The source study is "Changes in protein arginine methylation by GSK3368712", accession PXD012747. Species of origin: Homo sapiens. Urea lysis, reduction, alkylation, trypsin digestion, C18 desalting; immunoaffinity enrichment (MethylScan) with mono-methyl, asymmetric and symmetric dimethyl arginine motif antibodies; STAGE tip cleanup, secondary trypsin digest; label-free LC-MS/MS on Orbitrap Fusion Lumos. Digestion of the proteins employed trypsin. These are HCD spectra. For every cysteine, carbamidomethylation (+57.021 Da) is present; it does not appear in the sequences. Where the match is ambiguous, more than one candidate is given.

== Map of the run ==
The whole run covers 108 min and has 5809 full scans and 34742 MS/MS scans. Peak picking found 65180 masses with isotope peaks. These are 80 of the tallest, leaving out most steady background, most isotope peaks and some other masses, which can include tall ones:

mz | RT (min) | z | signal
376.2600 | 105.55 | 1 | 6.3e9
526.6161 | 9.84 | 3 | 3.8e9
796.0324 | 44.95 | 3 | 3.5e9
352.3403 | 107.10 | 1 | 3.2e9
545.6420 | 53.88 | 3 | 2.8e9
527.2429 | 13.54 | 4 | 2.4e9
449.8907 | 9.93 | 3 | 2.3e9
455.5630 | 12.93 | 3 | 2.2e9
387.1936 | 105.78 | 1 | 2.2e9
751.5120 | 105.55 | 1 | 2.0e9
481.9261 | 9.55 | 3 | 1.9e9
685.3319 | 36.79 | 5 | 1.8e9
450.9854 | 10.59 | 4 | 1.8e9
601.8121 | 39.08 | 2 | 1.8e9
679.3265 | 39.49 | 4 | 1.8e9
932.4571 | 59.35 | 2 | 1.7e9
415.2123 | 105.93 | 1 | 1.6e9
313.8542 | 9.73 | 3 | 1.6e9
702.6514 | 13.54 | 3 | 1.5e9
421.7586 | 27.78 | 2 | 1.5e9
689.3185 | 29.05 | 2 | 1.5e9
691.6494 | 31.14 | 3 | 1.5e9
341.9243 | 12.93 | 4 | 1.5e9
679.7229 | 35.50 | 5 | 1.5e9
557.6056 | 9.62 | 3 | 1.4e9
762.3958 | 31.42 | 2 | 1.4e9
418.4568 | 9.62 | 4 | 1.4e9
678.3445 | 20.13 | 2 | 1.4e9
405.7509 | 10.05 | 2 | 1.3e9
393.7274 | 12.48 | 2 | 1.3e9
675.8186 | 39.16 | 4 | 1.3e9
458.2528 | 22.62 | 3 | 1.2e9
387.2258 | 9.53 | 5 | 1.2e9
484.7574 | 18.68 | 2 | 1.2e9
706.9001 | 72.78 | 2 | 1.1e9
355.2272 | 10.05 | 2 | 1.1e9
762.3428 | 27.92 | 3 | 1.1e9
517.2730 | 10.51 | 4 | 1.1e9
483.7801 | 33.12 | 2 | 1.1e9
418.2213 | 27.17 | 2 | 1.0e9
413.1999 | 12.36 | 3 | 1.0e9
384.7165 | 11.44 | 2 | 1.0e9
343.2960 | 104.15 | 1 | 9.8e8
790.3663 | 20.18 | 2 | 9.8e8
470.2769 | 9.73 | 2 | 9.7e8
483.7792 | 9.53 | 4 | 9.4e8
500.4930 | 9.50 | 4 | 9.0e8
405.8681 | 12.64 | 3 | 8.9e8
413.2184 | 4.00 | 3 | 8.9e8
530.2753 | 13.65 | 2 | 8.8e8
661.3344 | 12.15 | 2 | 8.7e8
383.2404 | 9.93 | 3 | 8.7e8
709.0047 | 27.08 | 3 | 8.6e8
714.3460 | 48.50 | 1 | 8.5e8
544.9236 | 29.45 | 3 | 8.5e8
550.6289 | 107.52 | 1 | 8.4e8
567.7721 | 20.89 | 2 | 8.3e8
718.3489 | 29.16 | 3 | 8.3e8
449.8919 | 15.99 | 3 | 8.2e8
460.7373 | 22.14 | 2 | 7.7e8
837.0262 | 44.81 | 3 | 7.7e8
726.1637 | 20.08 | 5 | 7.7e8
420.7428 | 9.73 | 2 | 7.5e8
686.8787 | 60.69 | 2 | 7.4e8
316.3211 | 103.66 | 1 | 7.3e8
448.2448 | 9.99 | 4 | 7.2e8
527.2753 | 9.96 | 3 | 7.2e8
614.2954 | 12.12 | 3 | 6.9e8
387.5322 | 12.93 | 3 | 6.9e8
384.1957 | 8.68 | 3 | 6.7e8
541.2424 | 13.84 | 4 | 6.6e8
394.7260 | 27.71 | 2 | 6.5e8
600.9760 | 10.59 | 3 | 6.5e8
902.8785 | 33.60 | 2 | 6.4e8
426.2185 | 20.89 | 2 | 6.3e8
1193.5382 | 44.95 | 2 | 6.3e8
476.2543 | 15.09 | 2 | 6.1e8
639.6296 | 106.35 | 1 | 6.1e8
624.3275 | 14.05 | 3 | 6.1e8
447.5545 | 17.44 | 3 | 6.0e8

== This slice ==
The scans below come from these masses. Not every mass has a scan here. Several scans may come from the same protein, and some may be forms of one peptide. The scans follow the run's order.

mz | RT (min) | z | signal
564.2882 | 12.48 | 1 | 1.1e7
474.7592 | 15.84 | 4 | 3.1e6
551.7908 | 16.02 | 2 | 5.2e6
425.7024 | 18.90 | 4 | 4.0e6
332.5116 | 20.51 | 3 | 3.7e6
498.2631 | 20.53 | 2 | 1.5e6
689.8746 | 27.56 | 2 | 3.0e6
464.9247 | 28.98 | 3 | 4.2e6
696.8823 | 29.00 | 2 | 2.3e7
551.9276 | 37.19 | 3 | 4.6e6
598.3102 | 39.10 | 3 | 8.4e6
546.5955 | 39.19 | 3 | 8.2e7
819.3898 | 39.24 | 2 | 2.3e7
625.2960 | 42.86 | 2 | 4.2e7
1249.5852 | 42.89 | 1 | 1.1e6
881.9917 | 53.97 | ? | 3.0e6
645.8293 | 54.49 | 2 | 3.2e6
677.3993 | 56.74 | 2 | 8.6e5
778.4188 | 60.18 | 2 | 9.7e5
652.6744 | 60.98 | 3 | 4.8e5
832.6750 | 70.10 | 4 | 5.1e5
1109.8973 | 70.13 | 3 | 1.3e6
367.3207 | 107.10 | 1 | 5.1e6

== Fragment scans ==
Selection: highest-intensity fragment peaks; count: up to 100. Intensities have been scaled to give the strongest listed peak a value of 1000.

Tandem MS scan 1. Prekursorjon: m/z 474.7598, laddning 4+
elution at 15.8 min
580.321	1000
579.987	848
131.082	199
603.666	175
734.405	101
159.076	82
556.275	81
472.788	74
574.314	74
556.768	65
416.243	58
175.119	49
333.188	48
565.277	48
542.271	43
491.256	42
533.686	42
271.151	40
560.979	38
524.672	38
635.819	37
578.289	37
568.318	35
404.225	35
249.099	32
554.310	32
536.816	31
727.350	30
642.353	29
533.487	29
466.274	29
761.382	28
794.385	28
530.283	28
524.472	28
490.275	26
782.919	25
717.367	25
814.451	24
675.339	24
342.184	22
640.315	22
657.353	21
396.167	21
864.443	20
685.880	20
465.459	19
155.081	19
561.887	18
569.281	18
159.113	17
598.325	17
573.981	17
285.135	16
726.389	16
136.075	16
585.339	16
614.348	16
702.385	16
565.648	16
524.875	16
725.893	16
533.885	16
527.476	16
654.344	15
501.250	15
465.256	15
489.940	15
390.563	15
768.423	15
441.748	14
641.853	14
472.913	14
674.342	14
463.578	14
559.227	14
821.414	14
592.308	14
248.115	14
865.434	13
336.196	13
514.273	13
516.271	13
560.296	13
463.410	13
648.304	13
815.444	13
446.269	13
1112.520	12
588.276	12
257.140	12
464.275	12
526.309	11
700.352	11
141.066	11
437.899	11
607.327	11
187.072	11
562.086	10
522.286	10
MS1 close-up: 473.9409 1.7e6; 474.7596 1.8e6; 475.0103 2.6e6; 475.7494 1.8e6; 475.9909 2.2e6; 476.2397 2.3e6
Best candidate: SAGGRPGSGPQLGTGR[Methyl]GTLR
P(correct): 99%
Marked peaks:
175.119  y1 +R
446.269  y4 +GTL
416.243  y8^2
472.788  y9^2 +L
536.816  y10^2 +Q
585.339  y11^2 +P
390.563  y11^3
685.880  y14^2 +GSG
734.405  y15^2 +P
489.940  y15^3
560.979  y17^3 +GR
579.987  y18^3 +G
603.666  y19^3 +A
159.076  b2 +SA
727.350  b9
814.451  y8-NH3
464.275  y9-NH3^2
141.066  b2-H2O
565.277  b7-H2O
717.367  b16-NH3^2
131.082  a2
155.081  int PG
271.151  int GGR
490.275  y15^3 13C
580.321  y18^3 13C

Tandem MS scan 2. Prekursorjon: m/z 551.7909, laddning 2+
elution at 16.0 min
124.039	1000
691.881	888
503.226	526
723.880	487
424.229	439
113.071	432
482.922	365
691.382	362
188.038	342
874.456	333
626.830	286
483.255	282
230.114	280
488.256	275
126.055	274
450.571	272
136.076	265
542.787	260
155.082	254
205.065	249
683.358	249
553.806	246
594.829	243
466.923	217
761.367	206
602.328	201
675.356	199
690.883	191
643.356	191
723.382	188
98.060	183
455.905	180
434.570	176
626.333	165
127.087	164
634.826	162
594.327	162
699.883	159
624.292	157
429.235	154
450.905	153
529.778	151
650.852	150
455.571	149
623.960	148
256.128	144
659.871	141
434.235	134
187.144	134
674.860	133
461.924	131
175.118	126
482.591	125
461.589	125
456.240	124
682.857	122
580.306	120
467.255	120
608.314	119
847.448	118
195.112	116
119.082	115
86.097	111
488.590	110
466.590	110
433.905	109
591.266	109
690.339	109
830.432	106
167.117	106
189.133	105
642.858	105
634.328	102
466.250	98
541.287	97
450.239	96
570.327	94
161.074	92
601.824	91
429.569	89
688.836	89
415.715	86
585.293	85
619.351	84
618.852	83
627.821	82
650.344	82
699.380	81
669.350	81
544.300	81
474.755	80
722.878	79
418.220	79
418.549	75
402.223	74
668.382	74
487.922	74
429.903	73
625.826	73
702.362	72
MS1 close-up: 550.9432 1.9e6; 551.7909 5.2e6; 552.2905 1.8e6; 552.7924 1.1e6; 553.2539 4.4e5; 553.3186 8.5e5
Best candidate: no confident match

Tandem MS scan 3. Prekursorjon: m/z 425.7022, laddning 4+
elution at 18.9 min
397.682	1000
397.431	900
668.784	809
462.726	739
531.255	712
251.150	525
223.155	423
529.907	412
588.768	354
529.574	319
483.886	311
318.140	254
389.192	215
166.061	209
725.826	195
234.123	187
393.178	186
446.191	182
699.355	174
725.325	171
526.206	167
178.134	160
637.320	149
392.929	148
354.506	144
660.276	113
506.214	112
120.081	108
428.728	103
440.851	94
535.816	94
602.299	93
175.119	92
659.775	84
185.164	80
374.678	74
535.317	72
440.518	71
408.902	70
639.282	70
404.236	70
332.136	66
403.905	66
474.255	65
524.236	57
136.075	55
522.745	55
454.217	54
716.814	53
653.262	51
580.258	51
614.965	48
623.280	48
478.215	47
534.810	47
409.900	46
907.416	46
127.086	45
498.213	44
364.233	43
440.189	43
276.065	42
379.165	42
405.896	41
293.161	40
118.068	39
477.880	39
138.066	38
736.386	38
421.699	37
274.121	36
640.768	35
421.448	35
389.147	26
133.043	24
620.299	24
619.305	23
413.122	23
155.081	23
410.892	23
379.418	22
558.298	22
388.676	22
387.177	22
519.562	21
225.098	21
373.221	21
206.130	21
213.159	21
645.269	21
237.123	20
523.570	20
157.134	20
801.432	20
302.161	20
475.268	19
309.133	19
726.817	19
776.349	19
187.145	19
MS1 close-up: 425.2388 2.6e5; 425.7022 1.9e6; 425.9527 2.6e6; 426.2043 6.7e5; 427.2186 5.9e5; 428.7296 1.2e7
Best candidate: LHICDHFTR[Methyl]GNCR
P(correct): 99%
Marked peaks:
175.119  y1 +R
225.098  y3^2 +NC
506.214  y4 +G
389.192  y6^2 +TR[Methyl]
462.726  y7^2 +F
531.255  y8^2 +H
354.506  y8^3
588.768  y9^2 +D
668.784  y10^2 +C
446.191  y10^3
725.325  y11^2 +I
483.886  y11^3
529.574  y12^3 +H
397.431  y12^4
251.150  b2 +LH
364.233  b3 +I
776.349  b6 +CDH
388.676  b6^2
907.416  y7-NH3
454.217  y7-NH3^2
522.745  y8-NH3^2
580.258  y9-NH3^2
659.775  y10-H2O^2
660.276  y10-NH3^2
716.814  y11-NH3^2
223.155  a2
421.448  precursor-NH3^4
274.121  int IC
276.065  int CD
389.147  int ICD
413.122  int CDH
526.206  int HICD
120.081  imm F
133.043  imm C(cam)
397.682  y12^4 13C
421.699  precursor-NH3^4 13C
529.907  y12^3 13C
725.826  y11^2 13C

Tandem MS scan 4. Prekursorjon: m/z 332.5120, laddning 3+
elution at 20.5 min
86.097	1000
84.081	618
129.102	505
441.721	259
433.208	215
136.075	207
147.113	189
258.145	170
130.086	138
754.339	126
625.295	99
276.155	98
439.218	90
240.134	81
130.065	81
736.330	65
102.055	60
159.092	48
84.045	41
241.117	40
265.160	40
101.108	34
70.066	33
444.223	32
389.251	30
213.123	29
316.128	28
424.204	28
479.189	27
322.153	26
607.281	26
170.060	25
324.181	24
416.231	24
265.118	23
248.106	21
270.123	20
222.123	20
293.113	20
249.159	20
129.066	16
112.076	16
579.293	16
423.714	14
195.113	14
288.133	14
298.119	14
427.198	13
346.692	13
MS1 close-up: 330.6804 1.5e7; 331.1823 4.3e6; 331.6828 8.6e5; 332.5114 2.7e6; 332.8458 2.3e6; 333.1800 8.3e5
Best candidate: IKEWYEK
P(correct): 99%
Marked peaks:
147.113  y1 +K
276.155  y2 +E
439.218  y3 +Y
625.295  y4 +W
754.339  y5 +E
441.721  y6^2 +K
129.102  y1-H2O
130.086  y1-NH3
258.145  y2-H2O
607.281  y4-H2O
736.330  y5-H2O
433.208  y6-NH3^2
265.118  int YE-CO
288.133  int EW-CO
293.113  int YE
298.119  int EW-H2O
316.128  int EW
444.223  int KEW
479.189  int EWY
84.045  imm E-H2O
84.081  imm K-NH3
86.097  imm L/I
101.108  imm K
102.055  imm E
136.075  imm Y
159.092  imm W

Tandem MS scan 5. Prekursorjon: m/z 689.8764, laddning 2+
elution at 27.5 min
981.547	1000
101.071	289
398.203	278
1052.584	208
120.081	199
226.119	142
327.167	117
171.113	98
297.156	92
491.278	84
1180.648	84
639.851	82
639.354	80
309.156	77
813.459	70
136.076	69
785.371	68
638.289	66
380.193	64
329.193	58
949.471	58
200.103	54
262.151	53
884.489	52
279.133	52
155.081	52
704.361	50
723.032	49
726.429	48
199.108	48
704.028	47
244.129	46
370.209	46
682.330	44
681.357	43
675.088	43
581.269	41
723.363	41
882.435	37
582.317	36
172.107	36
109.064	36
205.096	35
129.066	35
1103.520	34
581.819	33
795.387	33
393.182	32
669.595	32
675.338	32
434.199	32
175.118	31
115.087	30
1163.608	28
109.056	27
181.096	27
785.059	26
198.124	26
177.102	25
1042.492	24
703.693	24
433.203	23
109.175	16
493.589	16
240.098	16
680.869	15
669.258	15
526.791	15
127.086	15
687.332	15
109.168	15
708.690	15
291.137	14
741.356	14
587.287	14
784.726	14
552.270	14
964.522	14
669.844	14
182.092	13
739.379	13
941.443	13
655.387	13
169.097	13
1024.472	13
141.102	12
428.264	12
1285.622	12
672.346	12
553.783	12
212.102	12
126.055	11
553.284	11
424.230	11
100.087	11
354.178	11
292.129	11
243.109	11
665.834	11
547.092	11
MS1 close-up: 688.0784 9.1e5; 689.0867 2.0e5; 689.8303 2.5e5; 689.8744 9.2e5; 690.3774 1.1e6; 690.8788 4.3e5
Best candidate: TPQAPASANLVGPR
P(correct): 99%
Marked peaks:
175.118  y1 +R
329.193  y3 +GP
428.264  y4 +V
655.387  y6 +NL
726.429  y7 +A
813.459  y8 +S
884.489  y9 +A
981.547  y10 +P
491.278  y10^2
1052.584  y11 +A
526.791  y11^2
1180.648  y12 +Q
639.354  y13^2 +P
199.108  b2 +TP
327.167  b3 +Q
398.203  b4 +A
964.522  y10-NH3
1163.608  y12-NH3
581.819  y12-H2O^2
582.317  y12-NH3^2
181.096  b2-H2O
309.156  b3-H2O
380.193  b4-H2O
171.113  a2
370.209  a4
680.869  precursor-H2O^2
681.357  precursor-NH3^2
127.086  int GP-CO
141.102  int AP-CO
155.081  int GP
169.097  int AP
172.107  int QA-CO
198.124  int PQ-CO
200.103  int QA
226.119  int PQ
297.156  int PQA
101.071  imm Q
639.851  y13^2 13C

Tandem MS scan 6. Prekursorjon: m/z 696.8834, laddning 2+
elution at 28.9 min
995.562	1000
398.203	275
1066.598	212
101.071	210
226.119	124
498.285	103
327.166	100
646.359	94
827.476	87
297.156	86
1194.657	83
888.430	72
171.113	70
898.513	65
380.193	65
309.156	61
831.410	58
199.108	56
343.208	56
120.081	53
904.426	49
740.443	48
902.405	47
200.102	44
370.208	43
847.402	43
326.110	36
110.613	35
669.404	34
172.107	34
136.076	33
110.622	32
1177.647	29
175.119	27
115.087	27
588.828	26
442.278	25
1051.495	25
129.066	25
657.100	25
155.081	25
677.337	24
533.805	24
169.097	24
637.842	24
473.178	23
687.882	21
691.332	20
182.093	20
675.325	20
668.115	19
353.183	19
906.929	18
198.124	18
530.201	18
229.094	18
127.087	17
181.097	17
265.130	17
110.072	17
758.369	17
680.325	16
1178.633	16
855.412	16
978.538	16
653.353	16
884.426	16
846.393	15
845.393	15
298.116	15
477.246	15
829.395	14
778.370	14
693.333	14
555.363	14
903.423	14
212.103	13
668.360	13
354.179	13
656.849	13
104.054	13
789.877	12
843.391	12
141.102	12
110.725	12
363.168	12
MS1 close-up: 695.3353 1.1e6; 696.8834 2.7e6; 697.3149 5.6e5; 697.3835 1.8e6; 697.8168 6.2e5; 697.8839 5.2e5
Compared with scan 5, the neutral mass is about 14.01 Da heavier. The peaks in common include scan 5's b2, b3 and b4. Moved by the same mass: that scan's y3 to 343.208, y4 to 442.278, y6 to 669.404, y7 to 740.443, y8 to 827.476.
Best candidate: TPQAPASANLVGPR[Methyl]
P(correct): 99%
Marked peaks:
343.208  y3 +GPR[Methyl]
442.278  y4 +V
555.363  y5 +L
669.404  y6 +N
740.443  y7 +A
827.476  y8 +S
898.513  y9 +A
995.562  y10 +P
498.285  y10^2
1066.598  y11 +A
533.805  y11^2
1194.657  y12 +Q
646.359  y13^2 +P
199.108  b2 +TP
327.166  b3 +Q
398.203  b4 +A
172.107  y1-NH3
978.538  y10-NH3
588.828  y12-H2O^2
637.842  y13-NH3^2
181.097  b2-H2O
309.156  b3-H2O
380.193  b4-H2O
477.246  b5-H2O
171.113  a2
370.208  a4
687.882  precursor-H2O^2
127.087  int GP-CO
141.102  int AP-CO
155.081  int GP
169.097  int AP
198.124  int PQ-CO
200.102  int QA
226.119  int PQ
297.156  int PQA
101.071  imm Q

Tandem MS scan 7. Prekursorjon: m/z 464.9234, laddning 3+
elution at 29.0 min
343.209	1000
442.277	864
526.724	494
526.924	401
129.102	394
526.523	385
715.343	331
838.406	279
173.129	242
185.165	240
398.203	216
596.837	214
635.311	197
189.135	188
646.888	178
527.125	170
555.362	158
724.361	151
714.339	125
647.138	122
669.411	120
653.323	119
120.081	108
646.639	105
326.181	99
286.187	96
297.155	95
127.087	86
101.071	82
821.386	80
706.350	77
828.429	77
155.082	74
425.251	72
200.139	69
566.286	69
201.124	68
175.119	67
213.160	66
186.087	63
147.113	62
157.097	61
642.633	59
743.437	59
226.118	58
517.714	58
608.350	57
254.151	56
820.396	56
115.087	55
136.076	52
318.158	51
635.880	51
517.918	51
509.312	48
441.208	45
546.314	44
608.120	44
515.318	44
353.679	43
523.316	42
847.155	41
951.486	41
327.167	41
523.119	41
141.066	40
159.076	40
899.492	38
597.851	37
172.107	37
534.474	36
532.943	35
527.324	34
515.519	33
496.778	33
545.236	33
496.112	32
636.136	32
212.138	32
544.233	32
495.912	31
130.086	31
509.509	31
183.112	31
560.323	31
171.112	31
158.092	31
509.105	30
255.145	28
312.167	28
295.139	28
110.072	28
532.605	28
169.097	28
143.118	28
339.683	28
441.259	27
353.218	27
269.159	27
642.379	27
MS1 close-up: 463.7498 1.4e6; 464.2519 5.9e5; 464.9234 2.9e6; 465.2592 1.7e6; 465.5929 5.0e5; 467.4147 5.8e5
The same neutral mass as scan 6, at another charge and at about the same time. Shared peaks include scan 6's b3, b4, y3, y4, y5 and y6.
Best candidate: TPQAPASANLVGPR[Methyl]
P(correct): 99%
Marked peaks:
189.135  y1 +R[Methyl]
286.187  y2 +P
343.209  y3 +G
172.107  y3^2
442.277  y4 +V
555.362  y5 +L
669.411  y6 +N
327.167  b3 +TPQ
398.203  b4 +A
566.286  b6 +PA
653.323  b7 +S
724.361  b8 +A
838.406  b9 +N
951.486  b10 +L
269.159  y2-NH3
326.181  y3-NH3
425.251  y4-NH3
635.311  b7-H2O
706.350  b8-H2O
820.396  b9-H2O
821.386  b9-NH3
171.112  a2
254.151  int VGP
297.155  int PQA
441.208  int PASAN
101.071  imm Q

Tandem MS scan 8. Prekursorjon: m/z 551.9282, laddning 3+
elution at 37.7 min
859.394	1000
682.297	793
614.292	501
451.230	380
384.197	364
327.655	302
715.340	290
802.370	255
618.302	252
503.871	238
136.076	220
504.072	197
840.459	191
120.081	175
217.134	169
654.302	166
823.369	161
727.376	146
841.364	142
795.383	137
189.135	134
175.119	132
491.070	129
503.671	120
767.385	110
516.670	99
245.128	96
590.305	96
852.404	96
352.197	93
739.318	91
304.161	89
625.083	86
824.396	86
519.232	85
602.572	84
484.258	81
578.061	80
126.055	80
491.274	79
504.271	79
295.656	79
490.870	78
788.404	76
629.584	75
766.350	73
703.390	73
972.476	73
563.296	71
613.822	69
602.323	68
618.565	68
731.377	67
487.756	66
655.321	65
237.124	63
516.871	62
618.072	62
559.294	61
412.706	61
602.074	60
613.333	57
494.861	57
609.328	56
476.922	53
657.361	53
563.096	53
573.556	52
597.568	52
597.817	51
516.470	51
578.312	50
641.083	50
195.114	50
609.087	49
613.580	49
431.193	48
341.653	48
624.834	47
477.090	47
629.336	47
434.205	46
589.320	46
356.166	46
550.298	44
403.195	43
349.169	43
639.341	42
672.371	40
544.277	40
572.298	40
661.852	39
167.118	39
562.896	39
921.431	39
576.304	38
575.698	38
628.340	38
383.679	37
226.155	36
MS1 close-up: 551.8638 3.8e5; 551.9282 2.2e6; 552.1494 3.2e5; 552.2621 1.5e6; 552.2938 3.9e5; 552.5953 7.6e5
Best candidate: SM[Oxidation]R[Methyl]GGYIGSTYFER
P(correct): 99%
Marked peaks:
175.119  y1 +R
304.161  y2 +E
451.230  y3 +F
614.292  y4 +Y
715.340  y5 +T
802.370  y6 +S
859.394  y7 +G
972.476  y8 +I
519.232  b5
682.297  b6 +Y
341.653  b6^2
795.383  b7 +I
852.404  b8 +G
434.205  y3-NH3
349.169  y5-H2O^2
618.302  b6-CH4SO
788.404  b8-CH4SO
921.431  b9-H2O
654.302  a6
767.385  a7
120.081  imm F
136.076  imm Y

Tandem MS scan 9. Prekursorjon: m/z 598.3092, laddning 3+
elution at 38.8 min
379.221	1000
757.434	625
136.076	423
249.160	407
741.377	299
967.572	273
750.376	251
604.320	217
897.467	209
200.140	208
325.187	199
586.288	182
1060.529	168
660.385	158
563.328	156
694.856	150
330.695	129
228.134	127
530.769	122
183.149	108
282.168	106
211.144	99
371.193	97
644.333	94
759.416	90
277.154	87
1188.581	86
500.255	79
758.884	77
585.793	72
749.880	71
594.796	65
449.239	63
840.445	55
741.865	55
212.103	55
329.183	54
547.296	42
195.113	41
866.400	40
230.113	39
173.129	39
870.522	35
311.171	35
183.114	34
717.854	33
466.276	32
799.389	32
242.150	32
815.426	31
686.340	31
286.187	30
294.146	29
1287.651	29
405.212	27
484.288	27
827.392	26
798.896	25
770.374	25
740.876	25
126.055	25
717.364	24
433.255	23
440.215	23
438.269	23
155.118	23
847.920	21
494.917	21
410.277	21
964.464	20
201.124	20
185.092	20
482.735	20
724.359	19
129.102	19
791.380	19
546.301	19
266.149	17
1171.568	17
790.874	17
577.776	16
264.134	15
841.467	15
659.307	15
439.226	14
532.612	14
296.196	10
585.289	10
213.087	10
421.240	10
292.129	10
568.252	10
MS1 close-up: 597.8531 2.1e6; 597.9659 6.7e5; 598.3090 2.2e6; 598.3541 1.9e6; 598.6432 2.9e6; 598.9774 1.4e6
Best candidate: YLQTVQYGVHGNFPR[Methyl]
P(correct): 99%
Marked peaks:
286.187  y2 +PR[Methyl]
433.255  y3 +F
547.296  y4 +N
604.320  y5 +G
741.377  y6 +H
371.193  y6^2
840.445  y7 +V
897.467  y8 +G
449.239  y8^2
1060.529  y9 +Y
530.769  y9^2
1188.581  y10 +Q
594.796  y10^2
1287.651  y11 +V
644.333  y11^2
694.856  y12^2 +T
758.884  y13^2 +Q
815.426  y14^2 +L
277.154  b2 +YL
405.212  b3 +Q
686.340  y12-NH3^2
749.880  y13-H2O^2
750.376  y13-NH3^2
249.160  a2
173.129  int TV-CO
183.114  int TV-H2O
201.124  int TV
212.103  int QT-H2O
230.113  int QT
242.150  int LQ
264.134  int QY-CO
292.129  int QY
311.171  int QTV-H2O
329.183  int QTV
136.076  imm Y
Likely also present: NLPLPPPPPPR (2+), giving b2 228.134, b3 325.187, b4 438.269, y4 466.276, y5 563.328, y6 660.385, y7 757.434, y8 870.522, y9 967.572

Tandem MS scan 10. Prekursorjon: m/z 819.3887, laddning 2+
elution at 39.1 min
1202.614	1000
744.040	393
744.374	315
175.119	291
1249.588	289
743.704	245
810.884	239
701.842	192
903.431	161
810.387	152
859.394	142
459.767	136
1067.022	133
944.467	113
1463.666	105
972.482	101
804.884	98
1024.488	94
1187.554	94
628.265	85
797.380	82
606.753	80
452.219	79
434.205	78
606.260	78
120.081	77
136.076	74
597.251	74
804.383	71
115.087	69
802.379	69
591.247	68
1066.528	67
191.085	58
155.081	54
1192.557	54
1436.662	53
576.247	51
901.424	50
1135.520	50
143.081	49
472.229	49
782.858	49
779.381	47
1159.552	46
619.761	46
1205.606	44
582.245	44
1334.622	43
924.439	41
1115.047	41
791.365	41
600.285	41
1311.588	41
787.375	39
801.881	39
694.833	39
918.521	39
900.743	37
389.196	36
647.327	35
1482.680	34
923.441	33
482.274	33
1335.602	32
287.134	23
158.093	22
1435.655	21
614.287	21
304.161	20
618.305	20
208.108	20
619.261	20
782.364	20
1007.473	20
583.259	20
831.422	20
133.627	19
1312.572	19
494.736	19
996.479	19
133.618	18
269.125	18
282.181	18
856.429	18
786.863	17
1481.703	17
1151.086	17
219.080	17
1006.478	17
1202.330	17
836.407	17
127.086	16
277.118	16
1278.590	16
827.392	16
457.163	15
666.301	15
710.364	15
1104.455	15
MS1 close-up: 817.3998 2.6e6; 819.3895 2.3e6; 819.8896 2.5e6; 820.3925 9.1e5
Relative to scan 8, this peptide measures about 16.00 Da lighter. The peaks in common include scan 8's y1, y2, y4, y6, y7 and y8. Shifted by that mass: that scan's b6 to 666.301, b7 to 779.381, b8 to 836.407.
Best candidate: SMR[Methyl]GGYIGSTYFER
P(correct): 99%
Marked peaks:
175.119  y1 +R
304.161  y2 +E
614.287  y4 +YF
802.379  y6 +ST
859.394  y7 +G
972.482  y8 +I
1192.557  y10 +GY
1249.588  y11 +G
710.364  y12^2 +R[Methyl]
219.080  b2 +SM
389.196  b3 +R[Methyl]
666.301  b6 +GGY
779.381  b7 +I
836.407  b8 +G
923.441  b9 +S
1024.488  b10 +T
1187.554  b11 +Y
1334.622  b12 +F
1463.666  b13 +E
158.093  y1-NH3
287.134  y2-NH3
434.205  y3-NH3
701.842  y12-NH3^2
1006.478  b10-H2O
1007.473  b10-NH3
191.085  a2
1159.552  a11
810.387  precursor-H2O^2
810.884  precursor-NH3^2
120.081  imm F
136.076  imm Y

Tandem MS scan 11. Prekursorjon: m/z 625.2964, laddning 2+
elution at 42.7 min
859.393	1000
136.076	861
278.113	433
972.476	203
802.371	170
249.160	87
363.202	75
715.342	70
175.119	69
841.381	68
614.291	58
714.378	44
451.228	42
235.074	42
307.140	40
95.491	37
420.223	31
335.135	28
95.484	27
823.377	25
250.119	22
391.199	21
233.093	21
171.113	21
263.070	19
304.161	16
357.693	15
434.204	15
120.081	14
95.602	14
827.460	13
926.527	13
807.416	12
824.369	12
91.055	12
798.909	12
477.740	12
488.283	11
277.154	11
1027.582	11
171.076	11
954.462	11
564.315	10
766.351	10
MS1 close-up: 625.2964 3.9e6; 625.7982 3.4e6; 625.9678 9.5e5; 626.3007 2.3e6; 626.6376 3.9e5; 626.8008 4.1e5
Relative to scan 10, the neutral mass is about 388.18 Da lighter. Recurring here: that scan's y1, y2, y4, y6, y7 and y8. Shifted by that mass: that scan's b6 to 278.113 (b3 here), b7 to 391.199 (b4 here).
Best candidate: GGYIGSTYFER
P(correct): 99%
Marked peaks:
175.119  y1 +R
304.161  y2 +E
451.228  y3 +F
614.291  y4 +Y
715.342  y5 +T
802.371  y6 +S
859.393  y7 +G
972.476  y8 +I
278.113  b3 +GGY
391.199  b4 +I
434.204  y3-NH3
841.381  y7-H2O
954.462  y8-H2O
477.740  y8-H2O^2
250.119  a3
363.202  a4
171.113  int IG
249.160  int YI-CO
277.154  int YI
120.081  imm F
136.076  imm Y

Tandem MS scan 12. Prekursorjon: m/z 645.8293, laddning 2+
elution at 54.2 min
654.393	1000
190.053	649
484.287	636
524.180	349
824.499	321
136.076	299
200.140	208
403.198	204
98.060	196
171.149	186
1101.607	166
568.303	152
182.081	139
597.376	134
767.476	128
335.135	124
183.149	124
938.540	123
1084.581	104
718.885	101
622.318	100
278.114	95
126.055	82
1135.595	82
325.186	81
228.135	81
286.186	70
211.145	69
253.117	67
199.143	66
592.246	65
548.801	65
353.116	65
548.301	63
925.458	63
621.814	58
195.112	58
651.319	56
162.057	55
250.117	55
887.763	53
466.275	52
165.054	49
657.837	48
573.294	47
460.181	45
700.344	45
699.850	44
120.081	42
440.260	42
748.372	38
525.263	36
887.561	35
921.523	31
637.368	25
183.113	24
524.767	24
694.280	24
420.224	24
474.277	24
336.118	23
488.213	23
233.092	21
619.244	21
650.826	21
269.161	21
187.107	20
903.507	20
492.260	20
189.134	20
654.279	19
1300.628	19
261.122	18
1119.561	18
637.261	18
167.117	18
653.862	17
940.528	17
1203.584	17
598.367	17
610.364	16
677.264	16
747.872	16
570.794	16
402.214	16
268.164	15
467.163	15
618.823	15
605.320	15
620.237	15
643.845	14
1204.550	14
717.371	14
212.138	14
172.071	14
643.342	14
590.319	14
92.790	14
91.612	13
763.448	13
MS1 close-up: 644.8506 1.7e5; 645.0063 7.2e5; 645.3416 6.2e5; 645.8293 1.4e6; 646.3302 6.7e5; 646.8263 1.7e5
Best candidate: [Acetyl]-M[Oxidation]YNGIGLPTPR[Methyl]
P(correct): 99%
Marked peaks:
189.134  y1 +R[Methyl]
286.186  y2 +P
484.287  y4 +PT
597.376  y5 +L
654.393  y6 +G
767.476  y7 +I
824.499  y8 +G
938.540  y9 +N
1101.607  y10 +Y
190.053  b1 +[Acetyl]-M[Oxidation]
353.116  b2 +Y
467.163  b3 +N
524.180  b4 +G
637.261  b5 +I
694.280  b6 +G
269.161  y2-NH3
466.275  y4-H2O
637.368  y6-NH3
1084.581  y10-NH3
460.181  b4-CH4SO
620.237  b5-NH3
677.264  b6-NH3
162.057  a1
172.071  int NG
183.149  int LP-CO
211.145  int LP
228.135  int GIG
250.117  int YN-CO
268.164  int GLP
278.114  int YN
335.135  int YNG
136.076  imm Y

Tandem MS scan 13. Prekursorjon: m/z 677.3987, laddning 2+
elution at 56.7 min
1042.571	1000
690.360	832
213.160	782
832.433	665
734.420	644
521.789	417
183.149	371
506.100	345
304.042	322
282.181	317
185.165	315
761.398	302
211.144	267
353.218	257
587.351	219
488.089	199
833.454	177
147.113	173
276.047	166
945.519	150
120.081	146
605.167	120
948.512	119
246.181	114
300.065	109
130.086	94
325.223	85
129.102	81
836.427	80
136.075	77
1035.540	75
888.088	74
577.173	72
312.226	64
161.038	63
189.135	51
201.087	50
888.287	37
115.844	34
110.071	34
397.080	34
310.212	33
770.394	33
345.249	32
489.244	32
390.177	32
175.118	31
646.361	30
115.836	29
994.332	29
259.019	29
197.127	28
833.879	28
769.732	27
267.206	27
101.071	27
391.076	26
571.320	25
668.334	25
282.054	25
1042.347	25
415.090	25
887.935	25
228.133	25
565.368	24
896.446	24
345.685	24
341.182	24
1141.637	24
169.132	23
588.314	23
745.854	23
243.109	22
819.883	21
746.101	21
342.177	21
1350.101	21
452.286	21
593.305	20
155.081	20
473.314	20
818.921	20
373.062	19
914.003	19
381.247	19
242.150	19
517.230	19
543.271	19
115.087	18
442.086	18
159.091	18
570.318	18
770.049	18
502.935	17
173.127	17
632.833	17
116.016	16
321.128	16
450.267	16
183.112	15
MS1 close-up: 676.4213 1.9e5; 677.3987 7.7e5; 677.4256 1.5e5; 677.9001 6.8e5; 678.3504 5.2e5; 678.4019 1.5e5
Best candidate: VLVPLAAPSMSVR[Methyl]
P(correct): 99%
Marked peaks:
189.135  y1 +R[Methyl]
593.305  y5
690.360  y6 +P
345.685  y6^2
761.398  y7 +A
832.433  y8 +A
945.519  y9 +L
1042.571  y10 +P
521.789  y10^2
1141.637  y11 +V
571.320  y11^2
213.160  b2 +VL
312.226  b3 +V
489.244  y4-NH3
185.165  a2
169.132  int VP-CO
183.149  int PL-CO
197.127  int VP
211.144  int PL
282.181  int PLA
310.212  int LVP
353.218  int PLAA
381.247  int VPLA

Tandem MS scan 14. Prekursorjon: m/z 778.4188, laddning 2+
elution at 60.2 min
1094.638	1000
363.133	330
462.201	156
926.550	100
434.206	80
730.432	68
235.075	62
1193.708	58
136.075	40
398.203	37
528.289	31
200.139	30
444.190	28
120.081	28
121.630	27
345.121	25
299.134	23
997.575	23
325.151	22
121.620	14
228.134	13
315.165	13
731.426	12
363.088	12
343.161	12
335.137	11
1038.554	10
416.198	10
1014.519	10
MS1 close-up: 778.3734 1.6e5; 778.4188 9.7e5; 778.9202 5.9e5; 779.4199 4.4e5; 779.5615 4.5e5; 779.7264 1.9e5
Best candidate: M[Oxidation]SQVPAPVPLMSLR[Methyl]
P(correct): 90%
Marked peaks:
730.432  y6
926.550  y8 +PV
1094.638  y10 +PA
1193.708  y11 +V
235.075  b2 +M[Oxidation]S
363.133  b3 +Q
462.201  b4 +V
299.134  b3-CH4SO
345.121  b3-H2O
398.203  b4-CH4SO
444.190  b4-H2O
335.137  a3
434.206  a4
200.139  int QV-CO
228.134  int QV
315.165  int SQV

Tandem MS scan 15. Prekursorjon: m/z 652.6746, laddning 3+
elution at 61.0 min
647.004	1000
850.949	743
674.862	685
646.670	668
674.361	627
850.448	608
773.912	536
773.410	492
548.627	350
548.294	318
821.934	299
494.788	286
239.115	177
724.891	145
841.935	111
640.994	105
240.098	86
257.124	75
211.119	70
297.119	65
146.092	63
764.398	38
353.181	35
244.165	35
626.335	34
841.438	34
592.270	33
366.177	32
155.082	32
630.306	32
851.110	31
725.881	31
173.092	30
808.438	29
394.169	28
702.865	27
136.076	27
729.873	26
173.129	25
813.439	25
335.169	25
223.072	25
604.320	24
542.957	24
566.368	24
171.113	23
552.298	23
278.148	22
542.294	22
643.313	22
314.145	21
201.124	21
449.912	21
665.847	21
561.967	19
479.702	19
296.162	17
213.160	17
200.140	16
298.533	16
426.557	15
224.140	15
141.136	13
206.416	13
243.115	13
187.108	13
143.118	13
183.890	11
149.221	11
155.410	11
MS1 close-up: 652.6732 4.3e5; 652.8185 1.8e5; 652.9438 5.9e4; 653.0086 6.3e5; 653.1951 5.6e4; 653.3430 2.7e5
Best candidate: QQGPPTPFDFLGR[Dimethyl]AGSPR
P(correct): 30%
Marked peaks:
494.788  y9^2
552.298  y10^2 +D
674.361  y12^2 +PF
724.891  y13^2 +T
773.410  y14^2 +P
821.934  y15^2 +P
548.294  y15^3
850.448  y16^2 +G
257.124  b2 +QQ
314.145  b3 +G
665.847  y12-NH3^2
764.398  y14-H2O^2
841.438  y16-H2O^2
841.935  y16-NH3^2
239.115  b2-H2O
240.098  b2-NH3
297.119  b3-NH3
394.169  b4-NH3
592.270  b6-NH3
646.670  precursor-H2O^3
647.004  precursor-NH3^3
143.118  int LG-CO
155.082  int GP
171.113  int LG
278.148  int PPT-H2O
296.162  int PPT
353.181  int GPPT
548.627  y15^3 13C
674.862  y12^2 13C
773.912  y14^2 13C
850.949  y16^2 13C

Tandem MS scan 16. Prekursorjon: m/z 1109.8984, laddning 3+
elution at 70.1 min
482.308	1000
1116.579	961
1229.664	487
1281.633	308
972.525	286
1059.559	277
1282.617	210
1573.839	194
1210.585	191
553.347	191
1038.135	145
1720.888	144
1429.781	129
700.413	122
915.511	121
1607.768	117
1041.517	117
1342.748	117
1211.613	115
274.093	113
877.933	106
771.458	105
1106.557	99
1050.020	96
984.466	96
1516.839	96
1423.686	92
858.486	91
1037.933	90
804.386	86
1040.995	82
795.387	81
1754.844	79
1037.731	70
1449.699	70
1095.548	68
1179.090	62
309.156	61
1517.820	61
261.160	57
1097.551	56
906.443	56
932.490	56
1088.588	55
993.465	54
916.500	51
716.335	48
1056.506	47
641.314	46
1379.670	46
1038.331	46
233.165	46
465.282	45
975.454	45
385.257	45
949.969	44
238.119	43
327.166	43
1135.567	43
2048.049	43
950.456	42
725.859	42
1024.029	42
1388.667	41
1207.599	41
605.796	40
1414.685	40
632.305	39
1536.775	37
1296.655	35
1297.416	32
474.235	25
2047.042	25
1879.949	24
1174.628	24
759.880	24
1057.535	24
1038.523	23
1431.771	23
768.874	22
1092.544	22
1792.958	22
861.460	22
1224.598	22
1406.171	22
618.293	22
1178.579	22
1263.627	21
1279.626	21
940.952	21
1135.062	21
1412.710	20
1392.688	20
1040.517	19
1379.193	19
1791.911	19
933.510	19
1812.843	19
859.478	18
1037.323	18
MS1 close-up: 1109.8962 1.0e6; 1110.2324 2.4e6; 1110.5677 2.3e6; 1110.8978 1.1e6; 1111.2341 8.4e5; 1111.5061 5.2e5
Best candidate: GPSPRPPATAYDAPASAFGSSLLGSGGSAFAPPLR
P(correct): 99%
Marked peaks:
385.257  y3 +PLR
482.308  y4 +P
553.347  y5 +A
700.413  y6 +F
771.458  y7 +A
858.486  y8 +S
915.511  y9 +G
972.525  y10 +G
1059.559  y11 +S
1116.579  y12 +G
1229.664  y13 +L
1342.748  y14 +L
1429.781  y15 +S
1516.839  y16 +S
1573.839  y17 +G
1720.888  y18 +F
1791.911  y19 +A
2047.042  y22 +PAS
1024.029  y22^2
861.460  b9
932.490  b10 +A
1095.548  b11 +Y
1210.585  b12 +D
605.796  b12^2
1281.633  b13 +A
641.314  b13^2
1449.699  b15 +PA
1536.775  b16 +S
768.874  b16^2
1607.768  b17 +A
804.386  b17^2
1754.844  b18 +F
877.933  b18^2
906.443  b19^2 +G
949.969  b20^2 +S
993.465  b21^2 +S
1050.020  b22^2 +L
1106.557  b23^2 +L
1135.062  b24^2 +G
1178.579  b25^2 +S
1423.686  b31^2
465.282  y4-NH3
1263.627  b13-H2O
632.305  b13-H2O^2
759.880  b16-H2O^2
795.387  b17-H2O^2
940.952  b20-H2O^2
984.466  b21-H2O^2
1040.995  b22-H2O^2
1041.517  b22-NH3^2
1097.551  b23-H2O^2
1379.193  b30-H2O^2
1379.670  b30-NH3^2
1414.685  b31-H2O^2
327.166  int APAS
474.235  int PASAF
1135.567  b24^2 13C
2048.049  y22 13C

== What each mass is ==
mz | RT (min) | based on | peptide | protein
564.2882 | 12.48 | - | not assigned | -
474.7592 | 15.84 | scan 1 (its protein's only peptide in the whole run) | SAGGRPGSGPQLGTGR[Methyl]GTLR | GIPC1 (rests on one peptide)
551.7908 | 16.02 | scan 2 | not assigned | -
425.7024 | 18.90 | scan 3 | LHICDHFTR[Methyl]GNCR | ZC3HAV1
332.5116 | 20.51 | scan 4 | IKEWYEK | KRT10 (or a close relative)
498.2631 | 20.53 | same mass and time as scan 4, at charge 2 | IKEWYEK | KRT10 (or a close relative)
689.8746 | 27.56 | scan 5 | TPQAPASANLVGPR | SRRM2
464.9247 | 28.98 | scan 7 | TPQAPASANLVGPR[Methyl] | SRRM2
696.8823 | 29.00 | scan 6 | TPQAPASANLVGPR[Methyl] | SRRM2
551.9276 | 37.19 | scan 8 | SM[Oxidation]R[Methyl]GGYIGSTYFER | UBE2M
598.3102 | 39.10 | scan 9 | YLQTVQYGVHGNFPR[Methyl] | HLTF
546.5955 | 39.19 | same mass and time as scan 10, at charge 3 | SMR[Methyl]GGYIGSTYFER | UBE2M
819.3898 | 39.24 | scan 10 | SMR[Methyl]GGYIGSTYFER | UBE2M
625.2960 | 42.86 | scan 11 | GGYIGSTYFER | UBE2M
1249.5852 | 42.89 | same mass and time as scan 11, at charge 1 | GGYIGSTYFER | UBE2M
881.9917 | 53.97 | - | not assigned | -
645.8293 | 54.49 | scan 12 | [Acetyl]-M[Oxidation]YNGIGLPTPR[Methyl] | SRRM2
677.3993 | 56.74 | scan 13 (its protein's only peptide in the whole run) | VLVPLAAPSMSVR[Methyl] | CIC (rests on one peptide)
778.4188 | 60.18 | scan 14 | M[Oxidation]SQVPAPVPLMSLR[Methyl] | SRRM2
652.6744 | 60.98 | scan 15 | QQGPPTPFDFLGR[Dimethyl]AGSPR (only a guess) | PPP1R13L, if the peptide is right
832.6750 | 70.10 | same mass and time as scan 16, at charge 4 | GPSPRPPATAYDAPASAFGSSLLGSGGSAFAPPLR | PPP1R13L
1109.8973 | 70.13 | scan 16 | GPSPRPPATAYDAPASAFGSSLLGSGGSAFAPPLR | PPP1R13L
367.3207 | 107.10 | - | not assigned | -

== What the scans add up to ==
- Scans 5, 6, 7, 12 and 14: 3 peptides of Serine/arginine repetitive matrix protein 2 (SRRM2, Q9UQ35). These scans cover residues 1-11, 2208-2221 and 2329-2342 of its 2752 residues.
- Scans 8, 10 and 11: 2 peptides of NEDD8-conjugating enzyme Ubc12 (UBE2M, P61081). These scans cover residues 167-180 of its 183 residues.